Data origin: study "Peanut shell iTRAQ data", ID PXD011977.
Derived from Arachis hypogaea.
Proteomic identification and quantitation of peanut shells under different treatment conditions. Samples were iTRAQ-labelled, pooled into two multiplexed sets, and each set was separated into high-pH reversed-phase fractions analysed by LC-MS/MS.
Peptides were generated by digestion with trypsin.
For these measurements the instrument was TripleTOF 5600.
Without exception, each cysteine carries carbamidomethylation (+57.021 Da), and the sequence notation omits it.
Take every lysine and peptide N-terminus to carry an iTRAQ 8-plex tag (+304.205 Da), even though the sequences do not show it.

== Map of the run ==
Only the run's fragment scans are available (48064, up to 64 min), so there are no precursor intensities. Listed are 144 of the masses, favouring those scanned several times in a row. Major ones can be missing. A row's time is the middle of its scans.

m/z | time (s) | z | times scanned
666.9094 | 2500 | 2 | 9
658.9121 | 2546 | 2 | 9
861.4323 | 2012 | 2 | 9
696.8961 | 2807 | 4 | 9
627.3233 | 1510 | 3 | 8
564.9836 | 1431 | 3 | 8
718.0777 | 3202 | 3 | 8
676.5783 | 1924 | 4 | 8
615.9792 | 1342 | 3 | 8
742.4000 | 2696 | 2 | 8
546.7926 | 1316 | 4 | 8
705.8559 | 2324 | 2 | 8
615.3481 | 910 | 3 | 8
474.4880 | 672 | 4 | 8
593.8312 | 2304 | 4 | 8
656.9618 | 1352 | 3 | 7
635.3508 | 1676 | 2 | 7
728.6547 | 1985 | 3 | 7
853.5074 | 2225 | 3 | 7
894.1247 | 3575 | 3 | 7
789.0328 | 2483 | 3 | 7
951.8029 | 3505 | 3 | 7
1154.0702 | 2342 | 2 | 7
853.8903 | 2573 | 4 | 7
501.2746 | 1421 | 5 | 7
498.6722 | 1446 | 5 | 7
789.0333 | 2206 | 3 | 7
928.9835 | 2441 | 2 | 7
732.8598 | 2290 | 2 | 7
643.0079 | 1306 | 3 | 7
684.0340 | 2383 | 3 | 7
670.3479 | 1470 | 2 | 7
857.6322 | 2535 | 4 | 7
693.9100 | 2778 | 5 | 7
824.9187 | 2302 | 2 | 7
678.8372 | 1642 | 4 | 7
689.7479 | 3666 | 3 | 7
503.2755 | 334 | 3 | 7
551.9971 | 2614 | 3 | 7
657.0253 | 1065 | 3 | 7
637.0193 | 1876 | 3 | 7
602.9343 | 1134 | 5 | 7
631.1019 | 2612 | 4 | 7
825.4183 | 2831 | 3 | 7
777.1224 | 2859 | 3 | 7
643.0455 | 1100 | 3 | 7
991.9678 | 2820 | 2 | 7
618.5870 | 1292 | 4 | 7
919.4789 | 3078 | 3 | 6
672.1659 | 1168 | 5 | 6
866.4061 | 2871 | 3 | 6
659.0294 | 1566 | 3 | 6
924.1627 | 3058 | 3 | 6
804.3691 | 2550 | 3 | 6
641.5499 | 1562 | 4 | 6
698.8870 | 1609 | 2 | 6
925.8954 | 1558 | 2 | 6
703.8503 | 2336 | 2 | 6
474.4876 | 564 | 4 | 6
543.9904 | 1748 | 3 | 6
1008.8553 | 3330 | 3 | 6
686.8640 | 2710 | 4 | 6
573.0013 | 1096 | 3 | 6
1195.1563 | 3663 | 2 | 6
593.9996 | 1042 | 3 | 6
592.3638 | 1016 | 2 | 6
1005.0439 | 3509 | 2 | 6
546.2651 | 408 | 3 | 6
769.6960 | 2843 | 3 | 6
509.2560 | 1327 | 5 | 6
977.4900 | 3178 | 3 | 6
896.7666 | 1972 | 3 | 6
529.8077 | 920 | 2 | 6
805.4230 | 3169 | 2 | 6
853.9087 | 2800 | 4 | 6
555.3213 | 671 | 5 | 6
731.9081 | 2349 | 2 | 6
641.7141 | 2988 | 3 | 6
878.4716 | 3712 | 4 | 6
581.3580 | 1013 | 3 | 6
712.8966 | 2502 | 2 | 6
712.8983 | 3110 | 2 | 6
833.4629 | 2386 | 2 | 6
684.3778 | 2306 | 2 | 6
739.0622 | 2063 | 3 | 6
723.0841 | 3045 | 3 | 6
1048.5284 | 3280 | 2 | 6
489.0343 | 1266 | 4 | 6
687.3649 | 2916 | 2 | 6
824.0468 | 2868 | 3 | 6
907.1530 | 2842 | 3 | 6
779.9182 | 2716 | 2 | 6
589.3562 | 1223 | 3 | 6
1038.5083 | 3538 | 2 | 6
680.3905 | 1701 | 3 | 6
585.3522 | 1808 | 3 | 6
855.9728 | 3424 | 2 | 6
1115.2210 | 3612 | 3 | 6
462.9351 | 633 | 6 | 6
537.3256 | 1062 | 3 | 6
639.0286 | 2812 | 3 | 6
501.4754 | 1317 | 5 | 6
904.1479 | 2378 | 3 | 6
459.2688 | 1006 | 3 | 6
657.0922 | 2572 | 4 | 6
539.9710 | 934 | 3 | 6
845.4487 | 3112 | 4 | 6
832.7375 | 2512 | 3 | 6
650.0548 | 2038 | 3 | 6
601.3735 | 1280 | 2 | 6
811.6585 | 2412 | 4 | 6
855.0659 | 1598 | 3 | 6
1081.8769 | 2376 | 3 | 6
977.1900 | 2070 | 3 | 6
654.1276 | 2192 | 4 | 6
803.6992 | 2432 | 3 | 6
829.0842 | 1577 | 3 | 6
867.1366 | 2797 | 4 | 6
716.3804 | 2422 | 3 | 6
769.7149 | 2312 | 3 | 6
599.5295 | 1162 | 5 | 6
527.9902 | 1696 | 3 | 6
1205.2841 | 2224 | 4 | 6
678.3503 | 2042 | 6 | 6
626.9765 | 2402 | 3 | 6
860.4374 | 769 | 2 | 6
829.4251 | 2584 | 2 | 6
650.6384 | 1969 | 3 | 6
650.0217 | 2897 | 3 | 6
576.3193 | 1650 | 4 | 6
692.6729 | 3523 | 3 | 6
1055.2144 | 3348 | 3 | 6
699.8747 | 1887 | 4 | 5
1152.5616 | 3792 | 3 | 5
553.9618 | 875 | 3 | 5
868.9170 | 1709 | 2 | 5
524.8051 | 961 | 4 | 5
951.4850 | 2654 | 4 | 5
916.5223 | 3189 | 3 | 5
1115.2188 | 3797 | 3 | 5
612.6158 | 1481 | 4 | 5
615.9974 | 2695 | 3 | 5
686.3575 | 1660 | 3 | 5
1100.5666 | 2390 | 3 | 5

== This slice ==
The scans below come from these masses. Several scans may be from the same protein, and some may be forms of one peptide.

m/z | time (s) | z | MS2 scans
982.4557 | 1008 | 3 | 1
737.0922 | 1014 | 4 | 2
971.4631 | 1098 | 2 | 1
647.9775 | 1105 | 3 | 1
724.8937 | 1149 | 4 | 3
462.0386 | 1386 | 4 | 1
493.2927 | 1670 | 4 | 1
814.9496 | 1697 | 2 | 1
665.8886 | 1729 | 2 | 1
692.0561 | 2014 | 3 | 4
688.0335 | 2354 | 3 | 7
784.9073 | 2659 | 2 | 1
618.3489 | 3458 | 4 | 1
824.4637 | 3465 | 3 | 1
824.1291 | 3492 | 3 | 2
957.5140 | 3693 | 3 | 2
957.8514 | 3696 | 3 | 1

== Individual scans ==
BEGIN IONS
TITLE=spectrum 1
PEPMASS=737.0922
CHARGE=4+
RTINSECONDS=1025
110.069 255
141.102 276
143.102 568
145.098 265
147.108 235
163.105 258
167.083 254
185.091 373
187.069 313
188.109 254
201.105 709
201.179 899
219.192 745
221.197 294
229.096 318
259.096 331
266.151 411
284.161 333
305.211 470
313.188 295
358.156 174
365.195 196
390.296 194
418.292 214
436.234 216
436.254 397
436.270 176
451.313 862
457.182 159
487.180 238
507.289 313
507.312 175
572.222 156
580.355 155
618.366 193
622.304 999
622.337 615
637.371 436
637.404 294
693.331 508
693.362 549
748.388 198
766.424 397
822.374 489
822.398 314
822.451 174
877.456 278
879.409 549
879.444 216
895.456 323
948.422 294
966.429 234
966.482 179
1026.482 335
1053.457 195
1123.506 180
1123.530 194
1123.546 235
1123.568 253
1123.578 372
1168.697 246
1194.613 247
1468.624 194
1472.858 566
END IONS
Assignments: y_1 +K = 451.313 | y_2 +E = 580.355 | y_3 +G = 637.371 | y_4 +E = 766.424 | y_5 +E = 895.456 | y_7 +PM = 1123.568 | y_8 +A = 1194.613 | b_1 +M = 436.254 | b_2 +A = 507.289 | b_4 +DA = 693.362 | b_5 +E = 822.398 | b_6 +G = 879.409 | b_13 = 1468.624 | y_5-H2O = 877.456 | b_7-H2O = 948.422 | int PSV-H2O = 266.151 | int PSV = 284.161 | cleaved tag = 305.211
Candidates, best first:
1. MADAEGSSN(+0.98)GGGEPSVAPMEEGEK (0.85)
Source protein: Ubiquitin carboxyl-terminal hydrolase (Ahy_A09g046308, A0A445BPI7)

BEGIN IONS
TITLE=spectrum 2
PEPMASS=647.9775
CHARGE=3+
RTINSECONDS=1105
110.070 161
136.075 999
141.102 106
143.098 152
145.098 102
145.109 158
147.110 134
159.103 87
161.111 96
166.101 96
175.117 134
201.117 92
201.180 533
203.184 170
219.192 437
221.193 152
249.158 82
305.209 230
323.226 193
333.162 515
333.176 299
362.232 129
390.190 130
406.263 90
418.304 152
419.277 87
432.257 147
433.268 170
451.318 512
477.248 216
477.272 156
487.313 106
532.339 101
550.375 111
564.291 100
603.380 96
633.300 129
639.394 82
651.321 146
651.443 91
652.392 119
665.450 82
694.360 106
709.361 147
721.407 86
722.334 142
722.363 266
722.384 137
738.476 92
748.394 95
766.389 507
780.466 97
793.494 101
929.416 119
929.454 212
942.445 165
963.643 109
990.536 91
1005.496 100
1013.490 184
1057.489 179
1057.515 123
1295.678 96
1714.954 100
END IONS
Assignments: y_1 +R = 175.117 | y_4 +SLG = 432.257 | y_6 +NY = 709.361 | y_7 +G = 766.389 | y_8 +Y = 929.454 | y_10 +GA = 1057.515 | b_1 +G = 362.232 | b_3 +N(+0.98)S = 564.291 | b_4 +S = 651.321 | b_5 +A = 722.363 | b_7 +YG = 942.445 | b_8 +A = 1013.490 | imm(Y) = 136.075
Candidates, best first:
1. GN(+0.98)SSAYGAYGNYSLGR (0.95)
Source protein: K Homology domain-containing protein (Ahy_B04g073237, A0A444ZQ39)

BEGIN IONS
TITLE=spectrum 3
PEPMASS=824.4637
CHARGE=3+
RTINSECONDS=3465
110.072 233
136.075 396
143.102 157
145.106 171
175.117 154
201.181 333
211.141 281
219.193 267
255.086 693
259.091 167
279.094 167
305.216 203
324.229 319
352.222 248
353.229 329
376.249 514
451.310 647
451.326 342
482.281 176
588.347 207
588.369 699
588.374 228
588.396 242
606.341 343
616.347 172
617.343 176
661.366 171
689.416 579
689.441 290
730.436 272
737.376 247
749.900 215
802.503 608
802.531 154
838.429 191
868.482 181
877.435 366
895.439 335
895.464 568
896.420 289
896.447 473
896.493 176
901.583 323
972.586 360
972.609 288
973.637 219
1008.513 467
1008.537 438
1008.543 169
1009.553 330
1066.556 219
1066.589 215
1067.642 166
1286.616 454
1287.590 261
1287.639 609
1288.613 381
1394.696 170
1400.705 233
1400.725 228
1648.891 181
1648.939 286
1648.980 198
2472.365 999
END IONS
Assignments: y_1 +K = 451.326 | y_2 +H = 588.374 | y_3 +T = 689.416 | y_4 +L = 802.503 | y_5 +V = 901.583 | y_6 +A = 972.609 | b_1 +A = 376.249 | b_3 +TE = 606.341 | b_4 +M = 737.376 | b_5 +T = 838.429 | b_6 +G = 895.439 | b_7 +I = 1008.537 | b_9 +YD = 1286.616 | b_6-H2O = 877.435 | imm(H) = 110.072 | imm(Y) = 136.075 | b_6 iso1 = 896.447
Candidates, best first:
1. ATEMTGIYDLVAVLTHK with an M+1 precursor (0.99)
Source protein: Ubiquitin carboxyl-terminal hydrolase (Ahy_A09g046308, A0A445BPI7)

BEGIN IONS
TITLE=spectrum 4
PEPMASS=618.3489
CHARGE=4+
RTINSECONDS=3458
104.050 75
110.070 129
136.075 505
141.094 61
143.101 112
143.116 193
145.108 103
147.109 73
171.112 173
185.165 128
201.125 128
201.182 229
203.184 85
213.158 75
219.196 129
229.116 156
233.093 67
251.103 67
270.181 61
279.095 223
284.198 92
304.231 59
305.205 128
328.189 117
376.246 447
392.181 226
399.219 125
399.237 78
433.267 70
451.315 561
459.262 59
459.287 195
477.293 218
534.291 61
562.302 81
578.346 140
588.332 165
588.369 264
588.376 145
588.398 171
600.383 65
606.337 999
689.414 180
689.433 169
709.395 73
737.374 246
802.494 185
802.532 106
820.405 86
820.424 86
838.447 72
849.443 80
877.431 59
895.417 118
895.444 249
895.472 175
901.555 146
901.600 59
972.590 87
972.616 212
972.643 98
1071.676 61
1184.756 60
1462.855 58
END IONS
Assignments: y_1 +K = 451.315 | y_2 +H = 588.376 | y_3 +T = 689.433 | y_4 +L = 802.494 | y_5 +V = 901.555 | y_6 +A = 972.616 | y_7 +V = 1071.676 | y_8 +L = 1184.756 | y_10 +YD = 1462.855 | b_1 +A = 376.246 | b_2 +T = 477.293 | b_3 +E = 606.337 | b_4 +M = 737.374 | b_6 +TG = 895.444 | b_2-H2O = 459.287 | b_3-H2O = 588.332 | b_5-H2O = 820.424 | b_6-H2O = 877.431 | a_3 = 578.346 | int GI-CO = 143.116 | int GI = 171.112 | int LV-CO = 185.165 | int LV = 213.158 | int DL = 229.116 | int MT = 233.093 | int YD-CO = 251.103 | int VAV = 270.181 | int YD = 279.095 | int IYD = 392.181 | int DLVA = 399.219 | imm(M) = 104.050 | imm(H) = 110.070 | imm(Y) = 136.075
Candidates, best first:
1. ATEMTGIYDLVAVLTHK (0.99)
Source protein: Ubiquitin carboxyl-terminal hydrolase (Ahy_A09g046308, A0A445BPI7)

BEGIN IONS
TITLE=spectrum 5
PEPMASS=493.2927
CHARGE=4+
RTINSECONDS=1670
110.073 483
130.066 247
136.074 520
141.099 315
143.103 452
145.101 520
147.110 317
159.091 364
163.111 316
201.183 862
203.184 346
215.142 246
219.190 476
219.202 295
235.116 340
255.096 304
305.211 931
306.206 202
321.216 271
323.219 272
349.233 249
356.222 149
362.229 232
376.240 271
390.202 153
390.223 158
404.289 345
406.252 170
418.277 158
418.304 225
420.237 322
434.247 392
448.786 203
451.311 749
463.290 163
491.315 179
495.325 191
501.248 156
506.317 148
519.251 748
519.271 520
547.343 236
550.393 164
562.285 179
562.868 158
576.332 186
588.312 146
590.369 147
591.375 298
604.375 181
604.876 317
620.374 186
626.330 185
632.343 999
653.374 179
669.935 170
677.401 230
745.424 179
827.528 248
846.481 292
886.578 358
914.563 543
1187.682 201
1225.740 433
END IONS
Assignments: y_3 +TNR = 390.202 | y_4 +E = 519.251 | y_5 +I = 632.343 | y_6 +L = 745.424 | y_7 +T = 846.481 | b_5 = 827.528 | b_6 +S = 914.563 | b_7 2+ +P = 506.317 | b_8 2+ +I = 562.868 | b_9 +T = 1225.740 | b_10 2+ +L = 669.935 | y_4-H2O = 501.248 | b_6-H2O 2+ = 448.786 | b_9-H2O 2+ = 604.375 | b_9-NH3 2+ = 604.876 | a_6 = 886.578 | cleaved tag = 305.211
Candidates, best first:
1. VLRPGSPITLIETNR (0.99)
Source protein: CS domain-containing protein (Ahy_Scaffold1g107405, A0A444WVV2)

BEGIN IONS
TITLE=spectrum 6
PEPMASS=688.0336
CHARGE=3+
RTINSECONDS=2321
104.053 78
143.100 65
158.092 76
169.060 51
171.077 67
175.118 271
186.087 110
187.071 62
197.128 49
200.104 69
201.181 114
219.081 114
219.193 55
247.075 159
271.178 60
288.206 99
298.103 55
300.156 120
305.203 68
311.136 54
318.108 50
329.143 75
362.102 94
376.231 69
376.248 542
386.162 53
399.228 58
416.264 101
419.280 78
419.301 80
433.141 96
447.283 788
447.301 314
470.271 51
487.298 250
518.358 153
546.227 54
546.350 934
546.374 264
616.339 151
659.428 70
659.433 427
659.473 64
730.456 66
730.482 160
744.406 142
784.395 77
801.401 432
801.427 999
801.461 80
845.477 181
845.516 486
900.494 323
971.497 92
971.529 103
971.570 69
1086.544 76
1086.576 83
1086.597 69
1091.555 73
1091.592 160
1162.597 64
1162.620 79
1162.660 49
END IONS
Assignments: y_1 +R = 175.118 | y_2 +L = 288.206 | y_3 +Q = 416.264 | y_4 +A = 487.298 | y_5 +E = 616.339 | y_6 +Q = 744.406 | y_7 +G = 801.427 | y_8 +V = 900.494 | y_9 +A = 971.529 | y_10 +D = 1086.544 | b_1 +A = 376.248 | b_2 +A = 447.283 | b_3 +V = 546.350 | b_4 +L = 659.433 | b_5 +A = 730.482 | b_6 +D = 845.516 | b_8 +MD = 1091.555 | b_9 +A = 1162.597 | y_1-NH3 = 158.092 | y_2-NH3 = 271.178 | y_3-NH3 = 399.228 | y_4-NH3 = 470.271 | y_5-NH3 2+ = 300.156 | y_7-NH3 = 784.395 | a_3 = 518.358 | int GQ = 186.087 | int AD = 187.071 | int AQ = 200.104 | int DM-CO = 219.081 | int DM = 247.075 | int QEA-H2O = 311.136 | int QEA = 329.143 | int DMD = 362.102 | int ADMD = 433.141 | imm(M) = 104.053
Candidates, best first:
1. AAVLADMDAVGQEAQLR (0.99)
Source protein: Long-chain-fatty-acid--CoA ligase (Ahy_B05g078614, A0A444Z7I1)

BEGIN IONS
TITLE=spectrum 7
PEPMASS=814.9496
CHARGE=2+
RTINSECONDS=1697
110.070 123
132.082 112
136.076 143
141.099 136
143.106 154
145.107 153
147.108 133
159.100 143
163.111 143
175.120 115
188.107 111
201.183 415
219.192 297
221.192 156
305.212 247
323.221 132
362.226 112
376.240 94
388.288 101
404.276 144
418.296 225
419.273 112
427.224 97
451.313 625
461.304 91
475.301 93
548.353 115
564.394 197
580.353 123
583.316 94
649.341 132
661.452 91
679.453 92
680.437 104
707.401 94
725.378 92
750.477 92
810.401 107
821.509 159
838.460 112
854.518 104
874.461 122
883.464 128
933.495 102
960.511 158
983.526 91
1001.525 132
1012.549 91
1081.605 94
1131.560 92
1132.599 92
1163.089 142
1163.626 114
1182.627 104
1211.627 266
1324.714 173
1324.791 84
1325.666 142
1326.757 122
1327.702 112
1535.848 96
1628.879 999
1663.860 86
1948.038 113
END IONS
Assignments: no assignments
Candidates, best first: unknown

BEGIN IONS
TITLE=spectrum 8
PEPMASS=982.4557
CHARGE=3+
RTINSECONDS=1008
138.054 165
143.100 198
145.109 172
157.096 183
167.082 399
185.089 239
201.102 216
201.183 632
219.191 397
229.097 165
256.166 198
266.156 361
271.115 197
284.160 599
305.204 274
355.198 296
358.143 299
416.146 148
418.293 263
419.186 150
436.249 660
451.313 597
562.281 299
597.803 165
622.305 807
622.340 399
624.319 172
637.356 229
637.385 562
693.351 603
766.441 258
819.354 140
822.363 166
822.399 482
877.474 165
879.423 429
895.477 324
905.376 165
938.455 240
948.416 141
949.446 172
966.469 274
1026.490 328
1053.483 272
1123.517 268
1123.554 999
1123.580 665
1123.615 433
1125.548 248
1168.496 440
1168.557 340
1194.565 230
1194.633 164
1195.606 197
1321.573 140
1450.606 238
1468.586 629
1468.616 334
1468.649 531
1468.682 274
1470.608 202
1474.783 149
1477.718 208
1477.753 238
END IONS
The same neutral mass as scan 1, in a different charge state and at about the same time. The peaks in common include that scan's b_1, b_4, b_5, b_6, b_13, y_1, y_3 and y_7.
Assignments: y_1 +K = 451.313 | y_3 +GE = 637.385 | y_5 +EE = 895.477 | y_6 +M = 1026.490 | y_7 +P = 1123.554 | y_7 2+ = 562.281 | y_8 2+ +A = 597.803 | y_11 +PSV = 1477.753 | b_1 +M = 436.249 | b_3 +AD = 622.305 | b_4 +A = 693.351 | b_5 +E = 822.399 | b_6 +G = 879.423 | b_7 +S = 966.469 | b_8 +S = 1053.483 | b_9 +N(+0.98) = 1168.496 | b_13 = 1468.616 | y_5-H2O = 877.474 | b_12-H2O = 1321.573 | b_13-H2O = 1450.606 | a_7 = 938.455 | int PSV = 284.160 | int PSVA = 355.198 | int PME = 358.143
Candidates, best first:
1. MADAEGSSN(+0.98)GGGEPSVAPMEEGEK (0.90)
Source protein: Ubiquitin carboxyl-terminal hydrolase (Ahy_A09g046308, A0A445BPI7)

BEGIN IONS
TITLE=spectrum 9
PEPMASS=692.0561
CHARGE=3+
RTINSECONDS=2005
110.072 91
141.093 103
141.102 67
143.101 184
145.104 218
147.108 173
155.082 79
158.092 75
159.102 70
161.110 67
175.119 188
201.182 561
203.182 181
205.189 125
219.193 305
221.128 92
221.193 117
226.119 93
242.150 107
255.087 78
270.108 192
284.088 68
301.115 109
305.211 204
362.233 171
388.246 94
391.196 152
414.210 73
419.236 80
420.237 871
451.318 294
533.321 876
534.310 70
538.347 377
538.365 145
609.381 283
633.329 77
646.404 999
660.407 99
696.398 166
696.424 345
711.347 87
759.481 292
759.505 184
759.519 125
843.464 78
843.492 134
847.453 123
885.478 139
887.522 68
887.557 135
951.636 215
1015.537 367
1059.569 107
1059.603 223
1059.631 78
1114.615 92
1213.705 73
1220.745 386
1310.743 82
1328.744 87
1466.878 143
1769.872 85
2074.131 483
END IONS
Assignments: y_1 +R = 175.119 | y_3 +SE = 391.196 | y_7 = 847.453 | y_9 +VL = 1059.603 | b_1 +G = 362.233 | b_5 = 843.492 | b_7 +GD = 1015.537 | b_8 +V = 1114.615 | b_10 +LT = 1328.744 | y_1-NH3 = 158.092 | b_10-H2O = 1310.743 | precursor = 2074.131 | cleaved tag = 305.211
Candidates, best first:
1. GPVREGDVLTLLESER (0.90)
Source protein: 40S ribosomal protein S28 (Ahy_A06g030742, A0A445CXB0)

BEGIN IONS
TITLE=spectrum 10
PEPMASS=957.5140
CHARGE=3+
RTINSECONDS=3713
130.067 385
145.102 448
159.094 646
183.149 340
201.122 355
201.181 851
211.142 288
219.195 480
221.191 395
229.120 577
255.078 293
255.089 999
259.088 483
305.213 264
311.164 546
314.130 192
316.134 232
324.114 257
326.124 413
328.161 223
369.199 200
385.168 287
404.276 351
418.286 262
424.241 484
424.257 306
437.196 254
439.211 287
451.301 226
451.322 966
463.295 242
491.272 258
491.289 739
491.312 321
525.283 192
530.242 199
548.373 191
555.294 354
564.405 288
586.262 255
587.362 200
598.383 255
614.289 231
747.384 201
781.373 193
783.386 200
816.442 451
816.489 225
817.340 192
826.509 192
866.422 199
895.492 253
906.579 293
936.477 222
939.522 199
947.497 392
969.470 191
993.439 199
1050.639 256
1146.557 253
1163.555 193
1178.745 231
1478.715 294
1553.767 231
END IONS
Assignments: y_1 +K = 451.322 | y_2 +L = 564.405 | y_5 +TQL = 906.579 | y_7 +GS = 1050.639 | b_1 +W = 491.289 | b_4 +PDI = 816.442 | b_5 +M = 947.497 | b_7 +ES = 1163.555 | b_9 +WE = 1478.715 | a_1 = 463.295 | imm(W) = 159.094 | cleaved tag = 305.213
Candidates, best first:
1. WPDIMESWESLAAGSTQLLK (0.90)
Source protein: CS domain-containing protein (Ahy_Scaffold1g107405, A0A444WVV2)

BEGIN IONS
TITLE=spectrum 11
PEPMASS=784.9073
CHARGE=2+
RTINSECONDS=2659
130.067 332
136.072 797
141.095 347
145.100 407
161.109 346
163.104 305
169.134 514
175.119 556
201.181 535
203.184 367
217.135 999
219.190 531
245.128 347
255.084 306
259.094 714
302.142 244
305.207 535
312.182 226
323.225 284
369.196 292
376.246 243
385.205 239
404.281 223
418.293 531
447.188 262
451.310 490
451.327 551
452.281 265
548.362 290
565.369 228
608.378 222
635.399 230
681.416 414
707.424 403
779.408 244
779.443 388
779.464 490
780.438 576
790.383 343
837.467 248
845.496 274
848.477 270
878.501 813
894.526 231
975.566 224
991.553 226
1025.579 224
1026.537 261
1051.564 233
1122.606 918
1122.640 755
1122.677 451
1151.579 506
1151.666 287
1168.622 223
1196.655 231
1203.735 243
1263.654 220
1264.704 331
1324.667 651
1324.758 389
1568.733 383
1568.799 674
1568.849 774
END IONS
Assignments: no assignments
Candidates, best first: none found

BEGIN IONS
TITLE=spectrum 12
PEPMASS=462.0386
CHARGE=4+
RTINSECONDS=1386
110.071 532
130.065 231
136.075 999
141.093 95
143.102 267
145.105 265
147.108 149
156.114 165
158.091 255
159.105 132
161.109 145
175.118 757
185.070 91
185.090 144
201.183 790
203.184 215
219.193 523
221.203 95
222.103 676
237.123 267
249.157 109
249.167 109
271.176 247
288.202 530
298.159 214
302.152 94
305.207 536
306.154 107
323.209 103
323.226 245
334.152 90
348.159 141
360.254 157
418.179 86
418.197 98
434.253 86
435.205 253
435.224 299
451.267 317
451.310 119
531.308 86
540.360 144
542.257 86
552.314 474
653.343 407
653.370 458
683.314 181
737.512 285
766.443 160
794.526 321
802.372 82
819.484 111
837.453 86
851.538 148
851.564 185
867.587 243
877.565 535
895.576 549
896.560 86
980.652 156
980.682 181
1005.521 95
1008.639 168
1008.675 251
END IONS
Assignments: y_1 +R = 175.118 | y_2 +L = 288.202 | y_3 +Y = 451.267 | y_4 +T = 552.314 | y_5 +T = 653.370 | y_6 +L = 766.443 | b_1 +K = 737.512 | b_2 +G = 794.526 | b_3 +T = 895.576 | b_4 +I = 1008.675 | b_5 2+ +A = 540.360 | y_1-NH3 = 158.091 | y_2-NH3 = 271.176 | y_7-H2O = 819.484 | b_3-H2O = 877.565 | a_3 = 867.587 | imm(Y) = 136.075
Candidates, best first:
1. KGTIALTTYLR (0.99)
Source protein: 60S ribosomal protein (Ahy_B06g080446, A0A444YI37)

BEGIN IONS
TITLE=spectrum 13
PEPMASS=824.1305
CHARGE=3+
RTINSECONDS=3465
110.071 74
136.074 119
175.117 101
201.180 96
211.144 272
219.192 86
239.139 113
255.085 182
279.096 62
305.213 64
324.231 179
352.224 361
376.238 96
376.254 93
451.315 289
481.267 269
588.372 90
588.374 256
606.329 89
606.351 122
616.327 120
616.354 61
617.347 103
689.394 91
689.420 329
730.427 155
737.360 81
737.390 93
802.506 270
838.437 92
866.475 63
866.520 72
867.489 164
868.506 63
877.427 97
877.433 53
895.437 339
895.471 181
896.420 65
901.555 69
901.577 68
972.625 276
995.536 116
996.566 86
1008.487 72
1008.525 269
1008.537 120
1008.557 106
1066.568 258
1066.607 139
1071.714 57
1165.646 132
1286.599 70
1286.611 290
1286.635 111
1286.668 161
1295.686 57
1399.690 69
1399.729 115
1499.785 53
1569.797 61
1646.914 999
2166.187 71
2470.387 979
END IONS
The same neutral mass as scan 4, at another charge and at about the same time. Recurring here: scan 4's b_3, b_4, b_6, y_1, y_2, y_3, y_4 and y_6.
Assignments: y_1 +K = 451.315 | y_2 +H = 588.374 | y_3 +T = 689.420 | y_4 +L = 802.506 | y_5 +V = 901.577 | y_6 +A = 972.625 | b_1 +A = 376.254 | b_3 +TE = 606.351 | b_4 +M = 737.390 | b_5 +T = 838.437 | b_6 +G = 895.437 | b_7 +I = 1008.537 | b_9 +YD = 1286.635 | b_10 +L = 1399.690 | b_12 +VA = 1569.797 | b_6-H2O = 877.433 | precursor = 2470.387 | imm(H) = 110.071 | imm(Y) = 136.074 | cleaved tag = 305.213
Candidates, best first:
1. ATEMTGIYDLVAVLTHK (0.99)
Source protein: Ubiquitin carboxyl-terminal hydrolase (Ahy_A09g046308, A0A445BPI7)

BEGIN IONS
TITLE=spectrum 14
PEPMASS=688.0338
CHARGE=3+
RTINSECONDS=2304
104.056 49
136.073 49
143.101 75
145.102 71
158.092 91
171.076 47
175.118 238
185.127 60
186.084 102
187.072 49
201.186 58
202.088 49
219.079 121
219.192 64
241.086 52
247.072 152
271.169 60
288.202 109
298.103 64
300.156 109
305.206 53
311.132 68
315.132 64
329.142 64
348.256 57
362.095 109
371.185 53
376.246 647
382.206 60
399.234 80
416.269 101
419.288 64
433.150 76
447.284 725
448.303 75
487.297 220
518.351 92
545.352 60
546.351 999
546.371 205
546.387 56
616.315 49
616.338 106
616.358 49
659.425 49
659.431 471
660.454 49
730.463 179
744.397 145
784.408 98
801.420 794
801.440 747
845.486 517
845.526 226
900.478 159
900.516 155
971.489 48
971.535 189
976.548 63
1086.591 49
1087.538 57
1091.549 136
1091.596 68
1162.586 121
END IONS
Same precursor as scan 6 and at about the same time. The peaks in common include scan 6's y_2, y_3, y_4, y_5, y_6, y_7, y_8 and y_9.
Assignments: y_1 +R = 175.118 | y_2 +L = 288.202 | y_3 +Q = 416.269 | y_4 +A = 487.297 | y_5 +E = 616.338 | y_6 +Q = 744.397 | y_7 +G = 801.420 | y_8 +V = 900.478 | y_9 +A = 971.535 | b_1 +A = 376.246 | b_2 +A = 447.284 | b_3 +V = 546.351 | b_4 +L = 659.431 | b_5 +A = 730.463 | b_6 +D = 845.486 | b_7 +M = 976.548 | b_8 +D = 1091.549 | b_9 +A = 1162.586 | y_1-NH3 = 158.092 | y_3-NH3 = 399.234 | y_5-NH3 2+ = 300.156 | y_7-NH3 = 784.408 | a_1 = 348.256 | a_2 = 419.288 | a_3 = 518.351 | int LA = 185.127 | int AD = 187.072 | int DM-CO = 219.079 | int DM = 247.072 | int QEA-H2O = 311.132 | int QEA = 329.142
Candidates, best first:
1. AAVLADMDAVGQEAQLR (0.99)
Source protein: Long-chain-fatty-acid--CoA ligase (Ahy_B05g078614, A0A444Z7I1)

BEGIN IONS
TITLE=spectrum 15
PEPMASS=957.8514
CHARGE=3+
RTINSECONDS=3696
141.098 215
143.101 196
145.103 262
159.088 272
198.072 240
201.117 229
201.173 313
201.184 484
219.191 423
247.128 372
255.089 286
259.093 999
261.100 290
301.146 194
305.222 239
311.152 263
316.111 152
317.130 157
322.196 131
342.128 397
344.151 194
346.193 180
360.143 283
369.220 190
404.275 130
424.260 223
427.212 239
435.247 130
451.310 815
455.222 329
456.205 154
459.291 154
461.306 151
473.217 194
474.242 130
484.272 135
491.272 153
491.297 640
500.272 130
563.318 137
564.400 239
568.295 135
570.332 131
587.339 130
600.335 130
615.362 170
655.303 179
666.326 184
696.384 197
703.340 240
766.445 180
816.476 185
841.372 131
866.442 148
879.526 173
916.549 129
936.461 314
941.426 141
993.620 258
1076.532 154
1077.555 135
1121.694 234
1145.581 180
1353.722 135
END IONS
Assignments: y_1 +K = 451.310 | y_2 +L = 564.400 | y_6 = 993.620 | y_8 +AG = 1121.694 | b_1 +W = 491.297 | b_6 = 1076.532 | b_2-H2O = 570.332 | b_7-H2O = 1145.581
Candidates, best first:
1. WPDIMESWESLAAGSTQLLK with an M+1 precursor (0.50)
Source protein: CS domain-containing protein (Ahy_Scaffold1g107405, A0A444WVV2), if the peptide is right

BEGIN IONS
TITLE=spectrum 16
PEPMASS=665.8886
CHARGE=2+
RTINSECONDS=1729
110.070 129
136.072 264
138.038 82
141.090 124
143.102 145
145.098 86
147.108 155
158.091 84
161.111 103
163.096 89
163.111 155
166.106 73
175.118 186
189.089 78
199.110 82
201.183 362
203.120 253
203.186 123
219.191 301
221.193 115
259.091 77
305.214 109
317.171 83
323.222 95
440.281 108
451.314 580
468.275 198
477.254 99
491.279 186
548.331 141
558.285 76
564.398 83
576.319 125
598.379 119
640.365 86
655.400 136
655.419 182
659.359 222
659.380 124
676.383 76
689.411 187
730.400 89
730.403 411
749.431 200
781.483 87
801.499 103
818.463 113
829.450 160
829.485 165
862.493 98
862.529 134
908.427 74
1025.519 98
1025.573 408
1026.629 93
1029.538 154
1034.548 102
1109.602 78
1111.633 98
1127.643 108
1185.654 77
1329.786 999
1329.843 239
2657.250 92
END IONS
Assignments: y_1 +R = 175.118 | y_6 = 749.431 | y_7 +L = 862.529 | b_1 +Y = 468.275 | b_4 +LTV = 781.483 | y_1-NH3 = 158.091 | a_1 = 440.281 | precursor = 1329.786 | cleaved tag = 305.214
Candidates, best first:
1. YLTVQFVR with an M+1 precursor (0.60)
Source protein: Ubiquitin carboxyl-terminal hydrolase (Ahy_A09g046308, A0A445BPI7), if the peptide is right

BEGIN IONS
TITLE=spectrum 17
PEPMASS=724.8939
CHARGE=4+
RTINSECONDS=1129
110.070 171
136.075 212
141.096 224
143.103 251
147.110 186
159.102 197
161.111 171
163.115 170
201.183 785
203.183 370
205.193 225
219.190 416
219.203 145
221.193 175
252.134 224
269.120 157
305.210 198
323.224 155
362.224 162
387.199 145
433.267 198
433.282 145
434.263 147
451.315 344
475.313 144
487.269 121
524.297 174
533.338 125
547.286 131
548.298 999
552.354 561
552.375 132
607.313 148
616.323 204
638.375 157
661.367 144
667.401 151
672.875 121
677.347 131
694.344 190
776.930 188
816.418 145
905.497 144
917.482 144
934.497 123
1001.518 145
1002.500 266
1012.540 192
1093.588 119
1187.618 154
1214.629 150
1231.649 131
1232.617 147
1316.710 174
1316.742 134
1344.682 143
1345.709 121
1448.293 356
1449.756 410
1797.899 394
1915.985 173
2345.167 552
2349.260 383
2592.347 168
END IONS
Assignments: y_1 +K = 451.315 | y_2 +T = 552.375 | y_3 +N(+0.98) = 667.401 | y_11 2+ = 776.930 | y_18 = 2349.260 | b_1 +Q = 433.267 | b_2 +D = 548.298 | b_3 +E = 677.347 | b_8 2+ = 616.323 | b_9 +L = 1344.682 | b_15 3+ = 661.367 | b_18 +TFN(+0.98) = 2345.167 | b_4-NH3 = 816.418 | b_8-H2O 2+ = 607.313 | b_14-NH3 2+ = 934.497 | b_19-H2O 2+ = 1214.629 | a_9 = 1316.710 | cleaved tag = 305.210
Candidates, best first:
1. QDEREPATLPSSLRPTFN(+0.98)TK (0.90)
Source protein: NADH dehydrogenase [ubiquinone] iron-sulfur protein 1, mitochondrial (Ahy_A03g011295, A0A445DQB8)

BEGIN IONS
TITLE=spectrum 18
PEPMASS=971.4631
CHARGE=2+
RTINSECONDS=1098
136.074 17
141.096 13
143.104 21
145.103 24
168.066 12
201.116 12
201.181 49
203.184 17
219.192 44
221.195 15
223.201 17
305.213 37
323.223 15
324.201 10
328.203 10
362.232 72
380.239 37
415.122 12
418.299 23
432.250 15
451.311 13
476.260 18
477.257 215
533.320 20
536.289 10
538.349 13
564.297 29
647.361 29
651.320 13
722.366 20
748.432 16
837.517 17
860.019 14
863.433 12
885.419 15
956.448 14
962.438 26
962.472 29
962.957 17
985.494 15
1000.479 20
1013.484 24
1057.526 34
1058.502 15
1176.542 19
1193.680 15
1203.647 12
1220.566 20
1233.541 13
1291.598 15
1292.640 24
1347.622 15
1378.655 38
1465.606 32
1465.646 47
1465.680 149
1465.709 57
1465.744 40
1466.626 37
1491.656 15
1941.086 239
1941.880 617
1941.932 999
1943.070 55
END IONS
Same neutral mass as scan 2, at another charge and at about the same time. Shared peaks include that scan's b_1, b_3, b_4, b_5, b_8, y_4 and y_10.
Assignments: y_4 = 432.250 | y_9 = 1000.479 | y_10 +G = 1057.526 | y_11 +Y = 1220.566 | y_12 +A = 1291.598 | y_13 +S = 1378.655 | y_14 +S = 1465.680 | b_1 +G = 362.232 | b_2 +N(+0.98) = 477.257 | b_3 +S = 564.297 | b_4 +S = 651.320 | b_5 +A = 722.366 | b_6 +Y = 885.419 | b_8 +GA = 1013.484 | b_9 +Y = 1176.542 | b_11 +GN = 1347.622 | y_3-NH3 = 328.203 | a_3 = 536.289 | precursor-H2O 2+ = 962.472 | precursor-NH3 2+ = 962.957 | imm(Y) = 136.074 | cleaved tag = 305.213
Candidates, best first:
1. GN(+0.98)SSAYGAYGNYSLGR (0.99)
Source protein: K Homology domain-containing protein (Ahy_B04g073237, A0A444ZQ39)

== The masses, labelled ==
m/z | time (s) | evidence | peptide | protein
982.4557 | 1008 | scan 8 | MADAEGSSN(+0.98)GGGEPSVAPMEEGEK | Ubiquitin carboxyl-terminal hydrolase (A0A445BPI7)
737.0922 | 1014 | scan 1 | MADAEGSSN(+0.98)GGGEPSVAPMEEGEK | Ubiquitin carboxyl-terminal hydrolase (A0A445BPI7)
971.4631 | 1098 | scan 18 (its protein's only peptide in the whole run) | GN(+0.98)SSAYGAYGNYSLGR | K Homology domain-containing protein (A0A444ZQ39) (rests on one peptide)
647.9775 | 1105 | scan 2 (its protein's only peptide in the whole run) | GN(+0.98)SSAYGAYGNYSLGR | K Homology domain-containing protein (A0A444ZQ39) (rests on one peptide)
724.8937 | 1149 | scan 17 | QDEREPATLPSSLRPTFN(+0.98)TK | NADH dehydrogenase [ubiquinone] iron-sulfur protein 1, mitochondrial (A0A445DQB8)
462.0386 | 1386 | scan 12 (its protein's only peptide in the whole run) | KGTIALTTYLR | 60S ribosomal protein (A0A444YI37) (rests on one peptide)
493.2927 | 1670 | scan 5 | VLRPGSPITLIETNR | CS domain-containing protein (A0A444WVV2)
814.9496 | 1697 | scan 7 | no label | -
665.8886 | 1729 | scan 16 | YLTVQFVR with an M+1 precursor (uncertain) | Ubiquitin carboxyl-terminal hydrolase (A0A445BPI7), if the peptide is right
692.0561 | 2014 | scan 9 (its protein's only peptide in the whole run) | GPVREGDVLTLLESER | 40S ribosomal protein S28 (A0A445CXB0) (rests on one peptide)
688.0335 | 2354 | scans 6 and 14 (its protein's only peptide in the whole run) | AAVLADMDAVGQEAQLR | Long-chain-fatty-acid--CoA ligase (A0A444Z7I1) (rests on one peptide)
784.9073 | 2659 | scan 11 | no label | -
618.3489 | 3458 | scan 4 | ATEMTGIYDLVAVLTHK | Ubiquitin carboxyl-terminal hydrolase (A0A445BPI7)
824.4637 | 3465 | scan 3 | ATEMTGIYDLVAVLTHK with an M+1 precursor | Ubiquitin carboxyl-terminal hydrolase (A0A445BPI7)
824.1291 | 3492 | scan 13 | ATEMTGIYDLVAVLTHK | Ubiquitin carboxyl-terminal hydrolase (A0A445BPI7)
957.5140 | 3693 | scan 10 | WPDIMESWESLAAGSTQLLK | CS domain-containing protein (A0A444WVV2)
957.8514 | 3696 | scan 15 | WPDIMESWESLAAGSTQLLK with an M+1 precursor (uncertain) | CS domain-containing protein (A0A444WVV2), if the peptide is right

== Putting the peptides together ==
- Scans 1, 3, 4, 8 and 13: 2 peptides of Ubiquitin carboxyl-terminal hydrolase (Ahy_A09g046308, A0A445BPI7). These scans cover residues 380-420 of its 480 residues. Scan 16 may belong here too.
- Scans 5 and 10: 2 peptides of CS domain-containing protein (Ahy_Scaffold1g107405, A0A444WVV2). These scans cover residues 97-111 and 143-162 of its 361 residues. Scan 15 may belong here too.